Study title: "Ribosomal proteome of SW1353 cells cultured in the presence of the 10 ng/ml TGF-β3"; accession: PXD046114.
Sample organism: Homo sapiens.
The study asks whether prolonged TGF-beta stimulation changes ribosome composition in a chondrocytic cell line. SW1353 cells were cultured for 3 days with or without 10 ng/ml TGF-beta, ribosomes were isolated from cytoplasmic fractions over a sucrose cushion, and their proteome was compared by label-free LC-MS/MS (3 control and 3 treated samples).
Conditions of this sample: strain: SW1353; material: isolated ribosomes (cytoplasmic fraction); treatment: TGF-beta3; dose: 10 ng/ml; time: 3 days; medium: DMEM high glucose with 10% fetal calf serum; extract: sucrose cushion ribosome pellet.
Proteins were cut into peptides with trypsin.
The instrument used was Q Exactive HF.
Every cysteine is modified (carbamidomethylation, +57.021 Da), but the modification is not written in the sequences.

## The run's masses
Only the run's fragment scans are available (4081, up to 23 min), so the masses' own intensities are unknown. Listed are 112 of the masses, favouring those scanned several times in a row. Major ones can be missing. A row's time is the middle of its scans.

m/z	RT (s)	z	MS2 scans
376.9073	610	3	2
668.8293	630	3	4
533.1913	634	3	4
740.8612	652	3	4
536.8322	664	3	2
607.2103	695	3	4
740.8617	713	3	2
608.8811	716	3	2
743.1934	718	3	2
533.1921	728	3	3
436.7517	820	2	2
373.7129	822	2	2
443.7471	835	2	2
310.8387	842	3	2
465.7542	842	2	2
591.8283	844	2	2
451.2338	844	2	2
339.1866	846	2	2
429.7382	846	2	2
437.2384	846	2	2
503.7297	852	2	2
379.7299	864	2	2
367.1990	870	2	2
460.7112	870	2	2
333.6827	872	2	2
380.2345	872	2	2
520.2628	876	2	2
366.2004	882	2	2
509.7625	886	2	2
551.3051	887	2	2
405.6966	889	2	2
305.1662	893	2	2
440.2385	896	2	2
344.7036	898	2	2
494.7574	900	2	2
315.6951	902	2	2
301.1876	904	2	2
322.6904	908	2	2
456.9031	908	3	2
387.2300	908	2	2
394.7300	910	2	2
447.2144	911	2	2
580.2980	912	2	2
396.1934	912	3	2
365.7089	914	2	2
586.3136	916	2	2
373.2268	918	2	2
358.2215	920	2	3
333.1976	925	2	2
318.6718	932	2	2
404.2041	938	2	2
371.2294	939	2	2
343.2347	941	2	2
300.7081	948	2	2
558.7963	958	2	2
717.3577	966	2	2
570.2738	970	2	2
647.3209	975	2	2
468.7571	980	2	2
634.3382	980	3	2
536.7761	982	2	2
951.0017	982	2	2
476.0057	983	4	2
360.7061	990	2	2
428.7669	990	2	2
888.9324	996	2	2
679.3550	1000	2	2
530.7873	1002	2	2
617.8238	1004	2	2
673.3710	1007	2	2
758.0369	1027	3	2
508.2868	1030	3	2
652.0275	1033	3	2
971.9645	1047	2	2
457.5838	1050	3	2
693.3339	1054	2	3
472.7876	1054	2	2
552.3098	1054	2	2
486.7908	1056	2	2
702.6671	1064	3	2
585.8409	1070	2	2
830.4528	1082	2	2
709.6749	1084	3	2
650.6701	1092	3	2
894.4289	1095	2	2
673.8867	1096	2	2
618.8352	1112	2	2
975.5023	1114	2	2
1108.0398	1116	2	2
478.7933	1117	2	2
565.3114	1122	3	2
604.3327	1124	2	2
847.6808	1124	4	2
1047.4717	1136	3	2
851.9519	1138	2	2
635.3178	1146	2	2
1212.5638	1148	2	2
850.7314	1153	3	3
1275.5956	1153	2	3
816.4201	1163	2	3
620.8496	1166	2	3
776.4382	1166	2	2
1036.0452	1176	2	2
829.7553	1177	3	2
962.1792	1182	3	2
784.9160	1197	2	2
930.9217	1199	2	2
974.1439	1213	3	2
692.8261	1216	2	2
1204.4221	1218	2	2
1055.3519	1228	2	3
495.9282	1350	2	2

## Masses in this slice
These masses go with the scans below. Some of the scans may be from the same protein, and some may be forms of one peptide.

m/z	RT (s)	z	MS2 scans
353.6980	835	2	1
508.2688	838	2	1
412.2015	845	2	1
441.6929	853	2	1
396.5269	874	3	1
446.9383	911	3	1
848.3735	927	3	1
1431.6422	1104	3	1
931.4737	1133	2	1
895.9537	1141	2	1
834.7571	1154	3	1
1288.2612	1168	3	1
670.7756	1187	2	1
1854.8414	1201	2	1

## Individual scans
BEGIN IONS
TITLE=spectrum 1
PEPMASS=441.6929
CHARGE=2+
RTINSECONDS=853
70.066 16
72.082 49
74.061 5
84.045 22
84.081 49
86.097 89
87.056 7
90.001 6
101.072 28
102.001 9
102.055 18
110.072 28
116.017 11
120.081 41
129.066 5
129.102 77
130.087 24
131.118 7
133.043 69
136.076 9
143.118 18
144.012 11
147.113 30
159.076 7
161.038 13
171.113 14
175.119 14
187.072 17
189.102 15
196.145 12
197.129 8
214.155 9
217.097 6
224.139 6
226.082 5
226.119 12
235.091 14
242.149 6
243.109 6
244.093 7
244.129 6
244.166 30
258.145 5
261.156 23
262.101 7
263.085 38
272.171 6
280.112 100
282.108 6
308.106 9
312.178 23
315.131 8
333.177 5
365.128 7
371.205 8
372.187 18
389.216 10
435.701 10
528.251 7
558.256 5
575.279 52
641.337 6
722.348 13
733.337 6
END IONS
Matches:
1) CFGEQNK | very high, 99%
From: Aminoacyl tRNA synthase complex-interacting multifunctional protein 2 (AIMP2, Q13155)
Peak identities:
m/z 84.045: immonium E-H2O
m/z 84.081: immonium K-NH3
m/z 87.056: immonium N
m/z 101.072: immonium Q
m/z 102.055: immonium E
m/z 120.081: immonium F
m/z 129.102: y1-H2O
m/z 130.087: y1-NH3
m/z 133.043: a1
m/z 147.113: y1
m/z 244.129: y2-NH3
m/z 261.156: y2
m/z 280.112: a2
m/z 308.106: b2
m/z 315.131: int. GEQ
m/z 365.128: b3
m/z 371.205: y3-H2O
m/z 372.187: y3-NH3
m/z 389.216: y3
m/z 558.256: y5-NH3
m/z 575.279: y5
m/z 722.348: y6

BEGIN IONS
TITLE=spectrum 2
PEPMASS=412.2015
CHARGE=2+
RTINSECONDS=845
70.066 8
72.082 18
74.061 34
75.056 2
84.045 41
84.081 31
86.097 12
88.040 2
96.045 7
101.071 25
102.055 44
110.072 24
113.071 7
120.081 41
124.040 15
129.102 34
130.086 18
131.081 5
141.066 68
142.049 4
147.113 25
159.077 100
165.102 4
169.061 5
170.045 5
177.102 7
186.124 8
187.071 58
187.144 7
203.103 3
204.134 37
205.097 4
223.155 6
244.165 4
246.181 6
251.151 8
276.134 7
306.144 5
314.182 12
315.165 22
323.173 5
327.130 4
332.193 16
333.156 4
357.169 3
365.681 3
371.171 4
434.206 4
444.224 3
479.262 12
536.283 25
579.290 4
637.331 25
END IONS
Matches:
1) GETGFQGK | very high, 99%
From: Collagen alpha-1(V) chain (COL5A1, P20908) (or a close relative)
Peak identities:
m/z 74.061: immonium T
m/z 84.045: immonium E-H2O
m/z 84.081: immonium K-NH3
m/z 101.071: immonium Q
m/z 102.055: immonium E
m/z 120.081: immonium F
m/z 129.102: y1-H2O
m/z 130.086: y1-NH3
m/z 147.113: y1
m/z 159.077: a2
m/z 169.061: b2-H2O
m/z 177.102: int. GF-CO
m/z 186.124: y2-H2O
m/z 187.071: b2
m/z 204.134: y2
m/z 205.097: int. GF
m/z 276.134: int. FQ
m/z 306.144: int. TGF
m/z 314.182: y3-H2O
m/z 315.165: y3-NH3
m/z 327.130: b4-H2O
m/z 332.193: y3
m/z 333.156: int. GFQ
m/z 434.206: int. TGFQ
m/z 479.262: y4
m/z 536.283: y5
m/z 637.331: y6

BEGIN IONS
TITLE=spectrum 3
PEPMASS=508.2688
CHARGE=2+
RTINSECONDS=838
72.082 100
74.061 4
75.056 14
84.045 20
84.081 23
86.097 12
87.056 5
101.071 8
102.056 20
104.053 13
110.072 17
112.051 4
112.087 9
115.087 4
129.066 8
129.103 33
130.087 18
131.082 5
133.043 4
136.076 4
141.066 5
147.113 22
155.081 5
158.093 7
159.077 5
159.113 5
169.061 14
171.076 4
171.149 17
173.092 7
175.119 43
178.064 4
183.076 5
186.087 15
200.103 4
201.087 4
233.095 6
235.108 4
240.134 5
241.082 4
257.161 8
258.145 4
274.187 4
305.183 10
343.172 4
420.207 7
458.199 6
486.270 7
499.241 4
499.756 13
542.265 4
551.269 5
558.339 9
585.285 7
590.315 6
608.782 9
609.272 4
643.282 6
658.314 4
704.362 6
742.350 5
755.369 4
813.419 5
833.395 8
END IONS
Matches:
1) RADDANVVR | very high, 98%
From: Collagen alpha-1(I) chain (COL1A1, P02452)
Peak identities:
m/z 72.082: immonium V
m/z 87.056: immonium N
m/z 112.087: immonium R-NH3
m/z 158.093: y1-NH3
m/z 175.119: y1
m/z 257.161: y2-NH3
m/z 274.187: y2
m/z 343.172: b3
m/z 458.199: b4
m/z 499.756: parent-NH3^2+
m/z 558.339: y5
m/z 643.282: b6
m/z 742.350: b7

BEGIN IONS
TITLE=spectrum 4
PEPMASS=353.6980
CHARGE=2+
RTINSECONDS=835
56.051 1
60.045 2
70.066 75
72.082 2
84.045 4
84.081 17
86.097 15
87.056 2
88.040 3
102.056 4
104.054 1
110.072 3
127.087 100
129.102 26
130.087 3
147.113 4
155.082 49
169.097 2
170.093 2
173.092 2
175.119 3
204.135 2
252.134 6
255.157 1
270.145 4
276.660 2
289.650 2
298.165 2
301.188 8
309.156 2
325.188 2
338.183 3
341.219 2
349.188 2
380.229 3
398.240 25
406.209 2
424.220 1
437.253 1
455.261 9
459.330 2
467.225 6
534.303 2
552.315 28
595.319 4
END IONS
Matches:
1) GPPGPPGK | very high, 99%
From: Collagen alpha-1(I) chain (COL1A1, P02452) (or a close relative)
Peak identities:
m/z 70.066: immonium P
m/z 84.081: immonium K-NH3
m/z 127.087: a2
m/z 129.102: y1-H2O
m/z 130.087: y1-NH3
m/z 147.113: y1
m/z 155.082: b2
m/z 204.135: y2
m/z 252.134: b3
m/z 276.660: y6^2+
m/z 301.188: y3
m/z 309.156: b4
m/z 325.188: y7^2+
m/z 349.188: int. PPGP
m/z 380.229: y4-H2O
m/z 398.240: y4
m/z 406.209: b5
m/z 455.261: y5
m/z 552.315: y6

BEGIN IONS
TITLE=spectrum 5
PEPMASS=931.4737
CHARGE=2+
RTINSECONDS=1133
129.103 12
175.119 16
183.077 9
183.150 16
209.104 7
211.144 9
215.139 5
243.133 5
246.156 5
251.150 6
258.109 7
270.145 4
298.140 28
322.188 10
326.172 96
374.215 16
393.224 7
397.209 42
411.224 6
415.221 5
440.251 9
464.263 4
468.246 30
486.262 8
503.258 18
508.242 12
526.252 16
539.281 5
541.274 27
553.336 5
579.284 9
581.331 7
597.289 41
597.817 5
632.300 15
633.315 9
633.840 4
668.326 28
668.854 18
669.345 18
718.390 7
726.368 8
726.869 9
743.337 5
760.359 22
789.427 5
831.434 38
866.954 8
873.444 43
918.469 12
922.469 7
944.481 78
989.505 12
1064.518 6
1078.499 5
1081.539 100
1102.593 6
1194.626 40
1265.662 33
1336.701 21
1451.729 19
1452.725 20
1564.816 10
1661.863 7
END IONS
Matches:
1) [Acetyl]-SAPLDAALHALQEEQAR | very high, 99%
From: Interferon-induced 35 kDa protein (IFI35, P80217)
Peak identities:
m/z 175.119: y1
m/z 183.077: b2-H2O
m/z 183.150: int. PL-CO
m/z 209.104: int. HA
m/z 211.144: int. PL
m/z 246.156: y2
m/z 251.150: int. LH
m/z 258.109: int. QE
m/z 270.145: a3
m/z 298.140: b3
m/z 322.188: int. ALH
m/z 326.172: int. PLD
m/z 374.215: y3
m/z 393.224: int. AALH
m/z 397.209: int. APLD
m/z 411.224: b4
m/z 468.246: int. PLDAA
m/z 503.258: y4
m/z 508.242: b5-H2O
m/z 526.252: b5
m/z 541.274: y9^2+
m/z 579.284: b6-H2O
m/z 581.331: int. PLDAAL
m/z 597.289: b6
m/z 597.817: y10^2+
m/z 632.300: y5
m/z 668.326: b7
m/z 668.854: y12^2+
m/z 726.368: y13^2+
m/z 726.869: y13^2+ 13C
m/z 743.337: y6-NH3
m/z 760.359: y6
m/z 831.434: y15^2+
m/z 866.954: y16^2+
m/z 873.444: y7
m/z 918.469: b9
m/z 922.469: parent-H2O^2+
m/z 944.481: y8
m/z 989.505: b10
m/z 1064.518: y9-NH3
m/z 1081.539: y9
m/z 1102.593: b11
m/z 1194.626: y10
m/z 1265.662: y11
m/z 1336.701: y12
m/z 1451.729: y13
m/z 1452.725: y13 13C
m/z 1564.816: y14
m/z 1661.863: y15

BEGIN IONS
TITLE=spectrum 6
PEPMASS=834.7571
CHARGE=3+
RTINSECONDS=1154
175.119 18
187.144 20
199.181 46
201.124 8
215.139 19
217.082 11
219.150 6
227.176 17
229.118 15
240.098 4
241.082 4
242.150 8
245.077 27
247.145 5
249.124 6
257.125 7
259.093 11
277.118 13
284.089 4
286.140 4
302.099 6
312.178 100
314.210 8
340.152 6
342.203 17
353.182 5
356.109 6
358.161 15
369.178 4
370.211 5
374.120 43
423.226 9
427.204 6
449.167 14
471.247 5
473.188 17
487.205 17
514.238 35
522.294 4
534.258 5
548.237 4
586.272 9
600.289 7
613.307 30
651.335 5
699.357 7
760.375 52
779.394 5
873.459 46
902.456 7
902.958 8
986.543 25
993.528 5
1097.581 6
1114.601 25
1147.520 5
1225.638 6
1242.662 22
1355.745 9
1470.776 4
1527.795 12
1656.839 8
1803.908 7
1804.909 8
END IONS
Matches:
1) ILDEEVFEGDIQQLLFVSDHR | very high, 99%
From: Collagen alpha-1(V) chain (COL5A1, P20908)
Peak identities:
m/z 175.119: y1
m/z 199.181: a2
m/z 201.124: int. LD-CO
m/z 217.082: int. DE-CO
m/z 219.150: int. VF-CO
m/z 227.176: b2
m/z 229.118: int. LD
m/z 241.082: int. EE-H2O
m/z 242.150: int. IQ
m/z 245.077: int. DE
m/z 247.145: int. VF
m/z 249.124: int. FE-CO
m/z 257.125: int. QQ
m/z 259.093: int. EE
m/z 277.118: int. FE
m/z 284.089: int. EGD-H2O
m/z 286.140: int. GDI
m/z 302.099: int. EGD
m/z 312.178: y2
m/z 314.210: a3
m/z 340.152: int. LDE-H2O
m/z 342.203: b3
m/z 356.109: int. DEE-H2O
m/z 358.161: int. LDE
m/z 370.211: int. IQQ
m/z 374.120: int. DEE
m/z 427.204: y3
m/z 449.167: int. FEGD
m/z 471.247: b4
m/z 473.188: int. DEEV
m/z 487.205: int. LDEE
m/z 514.238: y4
m/z 600.289: b5
m/z 613.307: y5
m/z 699.357: b6
m/z 760.375: y6
m/z 873.459: y7
m/z 902.456: y15^2+
m/z 902.958: y15^2+ 13C
m/z 986.543: y8
m/z 1097.581: y9-NH3
m/z 1114.601: y9
m/z 1147.520: b10
m/z 1225.638: y10-NH3
m/z 1242.662: y10
m/z 1355.745: y11
m/z 1470.776: y12
m/z 1527.795: y13
m/z 1656.839: y14
m/z 1803.908: y15
m/z 1804.909: y15 13C

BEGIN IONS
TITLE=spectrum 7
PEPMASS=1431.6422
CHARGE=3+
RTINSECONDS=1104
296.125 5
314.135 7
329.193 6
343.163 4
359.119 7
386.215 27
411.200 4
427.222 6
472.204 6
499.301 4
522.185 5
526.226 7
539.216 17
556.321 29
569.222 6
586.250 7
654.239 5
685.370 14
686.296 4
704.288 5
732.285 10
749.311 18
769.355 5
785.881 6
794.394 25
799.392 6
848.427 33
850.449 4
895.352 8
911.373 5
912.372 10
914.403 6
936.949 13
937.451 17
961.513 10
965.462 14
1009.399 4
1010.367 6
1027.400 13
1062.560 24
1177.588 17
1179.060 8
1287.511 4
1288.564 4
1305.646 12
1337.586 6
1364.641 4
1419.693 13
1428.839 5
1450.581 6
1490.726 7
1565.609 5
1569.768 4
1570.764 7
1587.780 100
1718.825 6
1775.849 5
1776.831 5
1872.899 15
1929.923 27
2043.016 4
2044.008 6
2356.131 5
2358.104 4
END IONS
Matches:
1) NLDENYYDPYYDPTSSPSEIGPGMPANQDTIYEGIGGPR | very high, 99%
From: Collagen alpha-1(V) chain (COL5A1, P20908)
Peak identities:
m/z 296.125: int. DPT-H2O
m/z 314.135: int. DPT
m/z 329.193: y3
m/z 343.163: b3
m/z 359.119: int. DEN
m/z 386.215: y4
m/z 411.200: int. PANQ
m/z 427.222: int. PSEI
m/z 472.204: b4
m/z 499.301: y5
m/z 522.185: int. DENY
m/z 526.226: int. PANQD
m/z 539.216: int. YYDP
m/z 556.321: y6
m/z 569.222: b5-NH3
m/z 586.250: b5
m/z 685.370: y7
m/z 732.285: b6-NH3
m/z 749.311: b6
m/z 785.881: y15-NH3^2+
m/z 794.394: y15^2+
m/z 848.427: y8
m/z 895.352: b7-NH3
m/z 912.372: b7
m/z 936.949: y18^2+
m/z 937.451: y18^2+ 13C
m/z 961.513: y9
m/z 965.462: y19^2+
m/z 1009.399: b8-H2O
m/z 1010.367: b8-NH3
m/z 1027.400: b8
m/z 1062.560: y10
m/z 1177.588: y11
m/z 1287.511: b10
m/z 1305.646: y12
m/z 1364.641: y27^2+
m/z 1419.693: y13
m/z 1450.581: b11
m/z 1490.726: y14
m/z 1565.609: b12
m/z 1569.768: y15-H2O
m/z 1570.764: y15-NH3
m/z 1587.780: y15
m/z 1718.825: y16
m/z 1775.849: y17
m/z 1872.899: y18
m/z 1929.923: y19
m/z 2043.016: y20
m/z 2044.008: y20 13C
m/z 2356.131: y23

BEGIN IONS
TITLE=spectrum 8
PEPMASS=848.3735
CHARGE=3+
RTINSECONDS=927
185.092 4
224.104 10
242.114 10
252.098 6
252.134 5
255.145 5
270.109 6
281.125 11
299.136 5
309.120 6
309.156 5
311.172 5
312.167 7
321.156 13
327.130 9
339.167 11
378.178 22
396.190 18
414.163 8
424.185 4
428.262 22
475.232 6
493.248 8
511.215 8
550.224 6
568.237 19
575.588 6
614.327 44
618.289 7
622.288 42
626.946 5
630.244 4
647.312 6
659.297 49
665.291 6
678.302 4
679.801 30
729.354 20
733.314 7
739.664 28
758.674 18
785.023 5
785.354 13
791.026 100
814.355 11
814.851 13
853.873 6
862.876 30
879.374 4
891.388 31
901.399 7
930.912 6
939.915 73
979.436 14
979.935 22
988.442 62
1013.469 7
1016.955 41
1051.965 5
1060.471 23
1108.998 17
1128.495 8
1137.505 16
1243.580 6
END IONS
Matches:
1) GDPGPSGPPGPPGDDGERGDDGEVGPR | very high, 99%
From: Collagen alpha-1(V) chain (COL5A1, P20908)
Peak identities:
m/z 185.092: int. PS
m/z 242.114: a3
m/z 252.098: b3-H2O
m/z 252.134: int. PGP
m/z 255.145: y2-NH3
m/z 270.109: b3
m/z 299.136: a4
m/z 309.120: b4-H2O
m/z 309.156: int. GPPG
m/z 312.167: y3-NH3
m/z 327.130: b4
m/z 339.167: int. PGPS
m/z 396.190: a5
m/z 424.185: b5
m/z 428.262: y4
m/z 511.215: b6
m/z 550.224: b7-H2O
m/z 568.237: b7
m/z 614.327: y6
m/z 622.288: y12^2+
m/z 665.291: b8
m/z 679.801: y13^2+
m/z 729.354: y7
m/z 758.674: y24^3+
m/z 791.026: y25^3+
m/z 814.355: y16^2+
m/z 814.851: y16^2+ 13C
m/z 853.873: y17-H2O^2+
m/z 862.876: y17^2+
m/z 891.388: y18^2+
m/z 901.399: y9
m/z 930.912: y19-H2O^2+
m/z 939.915: y19^2+
m/z 979.436: y20-H2O^2+
m/z 979.935: y20-NH3^2+
m/z 988.442: y20^2+
m/z 1013.469: b12
m/z 1016.955: y21^2+
m/z 1051.965: y22-NH3^2+
m/z 1060.471: y22^2+
m/z 1108.998: y23^2+
m/z 1128.495: y24-H2O^2+
m/z 1137.505: y24^2+

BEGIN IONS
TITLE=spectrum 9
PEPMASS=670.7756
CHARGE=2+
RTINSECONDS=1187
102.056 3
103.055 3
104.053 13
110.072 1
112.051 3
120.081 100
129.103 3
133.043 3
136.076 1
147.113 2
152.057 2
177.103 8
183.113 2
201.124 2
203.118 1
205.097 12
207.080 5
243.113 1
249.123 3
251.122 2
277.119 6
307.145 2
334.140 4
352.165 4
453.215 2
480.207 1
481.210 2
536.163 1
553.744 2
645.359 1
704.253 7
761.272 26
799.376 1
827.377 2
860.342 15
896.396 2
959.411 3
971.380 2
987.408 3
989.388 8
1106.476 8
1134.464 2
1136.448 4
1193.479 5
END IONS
Matches: unknown

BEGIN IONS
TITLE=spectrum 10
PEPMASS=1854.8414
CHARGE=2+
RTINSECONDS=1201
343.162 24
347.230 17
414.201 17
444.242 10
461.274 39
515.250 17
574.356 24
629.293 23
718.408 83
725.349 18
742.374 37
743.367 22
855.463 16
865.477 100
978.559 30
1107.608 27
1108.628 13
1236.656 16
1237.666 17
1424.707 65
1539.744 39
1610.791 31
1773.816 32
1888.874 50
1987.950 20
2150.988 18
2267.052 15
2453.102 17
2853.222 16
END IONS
Matches:
1) NIDASQLLDDGN[Deamidated]GENYVDYADGMEEIFGSLNSLK via the M+1 peak | low, 55%
2) NIDASQLLDDGNGENYVDYADGMEEIFGSLNSLK via the M+2 peak | very low, 20%
3) NIDASQLLDDGNGEN[Deamidated]YVDYADGMEEIFGSLNSLK via the M+1 peak | very low, 15%
From: Collagen alpha-1(V) chain (COL5A1, P20908)
Peak identities for the leading candidate:
m/z 343.162: b3
m/z 347.230: y3
m/z 414.201: b4
m/z 444.242: y4-NH3
m/z 461.274: y4
m/z 574.356: y5
m/z 629.293: b6
m/z 718.408: y7
m/z 725.349: b7-NH3
m/z 742.374: b7
m/z 855.463: b8
m/z 865.477: y8
m/z 978.559: y9
m/z 1107.608: y10
m/z 1236.656: y11
m/z 1237.666: y11 13C
m/z 1424.707: y13
m/z 1539.744: y14
m/z 1610.791: y15
m/z 1773.816: y16
m/z 1888.874: y17
m/z 1987.950: y18
m/z 2150.988: y19
m/z 2853.222: y26

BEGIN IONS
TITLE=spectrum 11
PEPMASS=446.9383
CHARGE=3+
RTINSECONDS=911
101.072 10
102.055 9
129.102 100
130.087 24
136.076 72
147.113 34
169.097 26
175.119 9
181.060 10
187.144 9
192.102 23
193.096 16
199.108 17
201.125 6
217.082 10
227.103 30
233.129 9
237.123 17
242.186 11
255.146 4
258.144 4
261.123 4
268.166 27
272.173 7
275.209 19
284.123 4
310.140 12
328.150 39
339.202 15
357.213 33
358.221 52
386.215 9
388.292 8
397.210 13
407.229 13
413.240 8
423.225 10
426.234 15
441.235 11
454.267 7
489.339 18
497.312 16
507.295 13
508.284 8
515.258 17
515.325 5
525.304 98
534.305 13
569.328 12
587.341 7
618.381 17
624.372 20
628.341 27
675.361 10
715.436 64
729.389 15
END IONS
Matches:
1) KEVPAVPETLKK | very high, 99%
From: Large ribosomal subunit protein uL30 (RPL7, P18124)
Peak identities:
m/z 102.055: immonium E
m/z 129.102: y1-H2O
m/z 130.087: y1-NH3
m/z 147.113: y1
m/z 258.144: b2
m/z 268.166: int. VPA
m/z 275.209: y2
m/z 310.140: int. PET-H2O
m/z 328.150: int. PET
m/z 339.202: b3-H2O
m/z 357.213: b3
m/z 358.221: y6^2+
m/z 388.292: y3
m/z 397.210: int. EVPA
m/z 441.235: int. PETL
m/z 454.267: b4
m/z 489.339: y4
m/z 497.312: a5
m/z 507.295: b5-H2O
m/z 525.304: b5
m/z 569.328: int. PETLK
m/z 618.381: y5
m/z 624.372: b6
m/z 715.436: y6
Probable co-eluting peptide: YTIENPR (2+, m/z 446.73): y1 175.119, y2 272.173, y3 386.215, y4 515.258, y5 628.341, y6 729.389

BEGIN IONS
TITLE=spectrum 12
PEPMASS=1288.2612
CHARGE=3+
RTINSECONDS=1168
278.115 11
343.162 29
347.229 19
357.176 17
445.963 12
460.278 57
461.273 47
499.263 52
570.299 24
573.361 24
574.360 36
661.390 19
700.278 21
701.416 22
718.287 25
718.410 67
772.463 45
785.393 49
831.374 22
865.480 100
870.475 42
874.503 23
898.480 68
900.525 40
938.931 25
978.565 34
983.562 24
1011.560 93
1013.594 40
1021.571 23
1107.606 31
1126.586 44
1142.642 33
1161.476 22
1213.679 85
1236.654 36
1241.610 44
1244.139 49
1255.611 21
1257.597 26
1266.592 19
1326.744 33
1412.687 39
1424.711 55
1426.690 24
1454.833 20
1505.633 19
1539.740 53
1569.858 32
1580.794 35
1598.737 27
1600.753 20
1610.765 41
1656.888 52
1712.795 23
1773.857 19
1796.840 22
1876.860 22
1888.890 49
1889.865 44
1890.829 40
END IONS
Matches:
1) RNIDASQLLDDGNGENYVDYADGMEEIFGSLNSLK | very high, 99%
From: Collagen alpha-1(V) chain (COL5A1, P20908)
Peak identities:
m/z 278.115: int. NY
m/z 343.162: int. NID
m/z 347.229: y3
m/z 461.273: y4
m/z 499.263: b4
m/z 570.299: b5
m/z 574.360: y5
m/z 661.390: y6
m/z 718.410: y7
m/z 785.393: b7
m/z 865.480: y8
m/z 870.475: a8
m/z 898.480: b8
m/z 978.565: y9
m/z 983.562: a9
m/z 1011.560: b9
m/z 1107.606: y10
m/z 1126.586: b10
m/z 1236.654: y11
m/z 1241.610: b11
m/z 1412.687: b13
m/z 1424.711: y13
m/z 1539.740: y14
m/z 1598.737: b15
m/z 1610.765: y15
m/z 1712.795: b16
m/z 1773.857: y16
m/z 1796.840: y33^2+
m/z 1888.890: y17

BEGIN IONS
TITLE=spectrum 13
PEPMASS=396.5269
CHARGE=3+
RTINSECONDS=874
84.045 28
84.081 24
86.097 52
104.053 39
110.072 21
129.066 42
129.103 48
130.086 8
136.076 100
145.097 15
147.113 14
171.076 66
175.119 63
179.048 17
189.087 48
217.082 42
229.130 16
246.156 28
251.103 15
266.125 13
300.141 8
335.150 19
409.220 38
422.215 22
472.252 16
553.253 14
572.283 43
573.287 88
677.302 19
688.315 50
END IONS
Matches: not identified

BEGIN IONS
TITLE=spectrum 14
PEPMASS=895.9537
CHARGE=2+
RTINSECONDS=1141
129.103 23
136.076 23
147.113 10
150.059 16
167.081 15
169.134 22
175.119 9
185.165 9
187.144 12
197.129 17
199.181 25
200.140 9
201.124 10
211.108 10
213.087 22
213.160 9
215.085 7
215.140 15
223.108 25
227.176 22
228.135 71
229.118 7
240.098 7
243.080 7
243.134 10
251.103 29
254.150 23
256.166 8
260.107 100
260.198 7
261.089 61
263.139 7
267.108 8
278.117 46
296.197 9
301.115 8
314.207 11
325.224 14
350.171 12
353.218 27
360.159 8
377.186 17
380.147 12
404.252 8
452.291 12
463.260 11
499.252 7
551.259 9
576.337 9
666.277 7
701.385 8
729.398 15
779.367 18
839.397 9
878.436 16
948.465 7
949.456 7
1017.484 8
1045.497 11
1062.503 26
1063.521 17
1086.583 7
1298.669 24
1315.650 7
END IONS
Matches:
1) LLSYVDAEGNPVGVVQM | very high, 99%
From: Collagen alpha-1(V) chain (COL5A1, P20908)
Peak identities:
m/z 136.076: immonium Y
m/z 150.059: y1
m/z 199.181: a2
m/z 227.176: b2
m/z 254.150: int. PVG
m/z 256.166: int. VGV
m/z 260.107: y2-H2O
m/z 261.089: y2-NH3
m/z 278.117: y2
m/z 296.197: b3-H2O
m/z 301.115: int. EGN
m/z 314.207: b3
m/z 350.171: int. SYV
m/z 353.218: int. PVGV
m/z 360.159: y3-NH3
m/z 377.186: y3
m/z 576.337: b5
m/z 729.398: y7
m/z 948.465: b9
m/z 1045.497: b10-NH3
m/z 1062.503: b10
m/z 1315.650: b13

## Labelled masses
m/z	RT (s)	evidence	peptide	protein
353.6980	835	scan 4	GPPGPPGK	COL1A1 (or a close relative)
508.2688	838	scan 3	RADDANVVR	COL1A1
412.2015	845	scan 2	GETGFQGK	COL5A1 (or a close relative)
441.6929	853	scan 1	CFGEQNK	AIMP2
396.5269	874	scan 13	no label	-
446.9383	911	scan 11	KEVPAVPETLKK	RPL7
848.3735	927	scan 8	GDPGPSGPPGPPGDDGERGDDGEVGPR	COL5A1
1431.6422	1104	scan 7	NLDENYYDPYYDPTSSPSEIGPGMPANQDTIYEGIGGPR	COL5A1
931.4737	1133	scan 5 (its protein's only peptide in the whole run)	[Acetyl]-SAPLDAALHALQEEQAR	IFI35 (rests on one peptide)
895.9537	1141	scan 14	LLSYVDAEGNPVGVVQM	COL5A1
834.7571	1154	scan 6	ILDEEVFEGDIQQLLFVSDHR	COL5A1
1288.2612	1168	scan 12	RNIDASQLLDDGNGENYVDYADGMEEIFGSLNSLK	COL5A1
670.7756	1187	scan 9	no label	-
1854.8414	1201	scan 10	NIDASQLLDDGN[Deamidated]GENYVDYADGMEEIFGSLNSLK via the M+1 peak (uncertain)	COL5A1

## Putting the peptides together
- Scans 2, 6, 7, 8, 10, 12 and 14: 7 peptides of Collagen alpha-1(V) chain (COL5A1, P20908). These scans cover residues 211-231, 411-449, 646-672, 982-989, 1585-1619 and 1712-1728 of its 1838 residues. 1 of the peptides could also come from a close relative.
- Scans 3 and 4: 2 peptides of Collagen alpha-1(I) chain (COL1A1, P02452). These scans cover residues 221-228 and 1217-1225 of its 1464 residues. 1 of the peptides could also come from a close relative.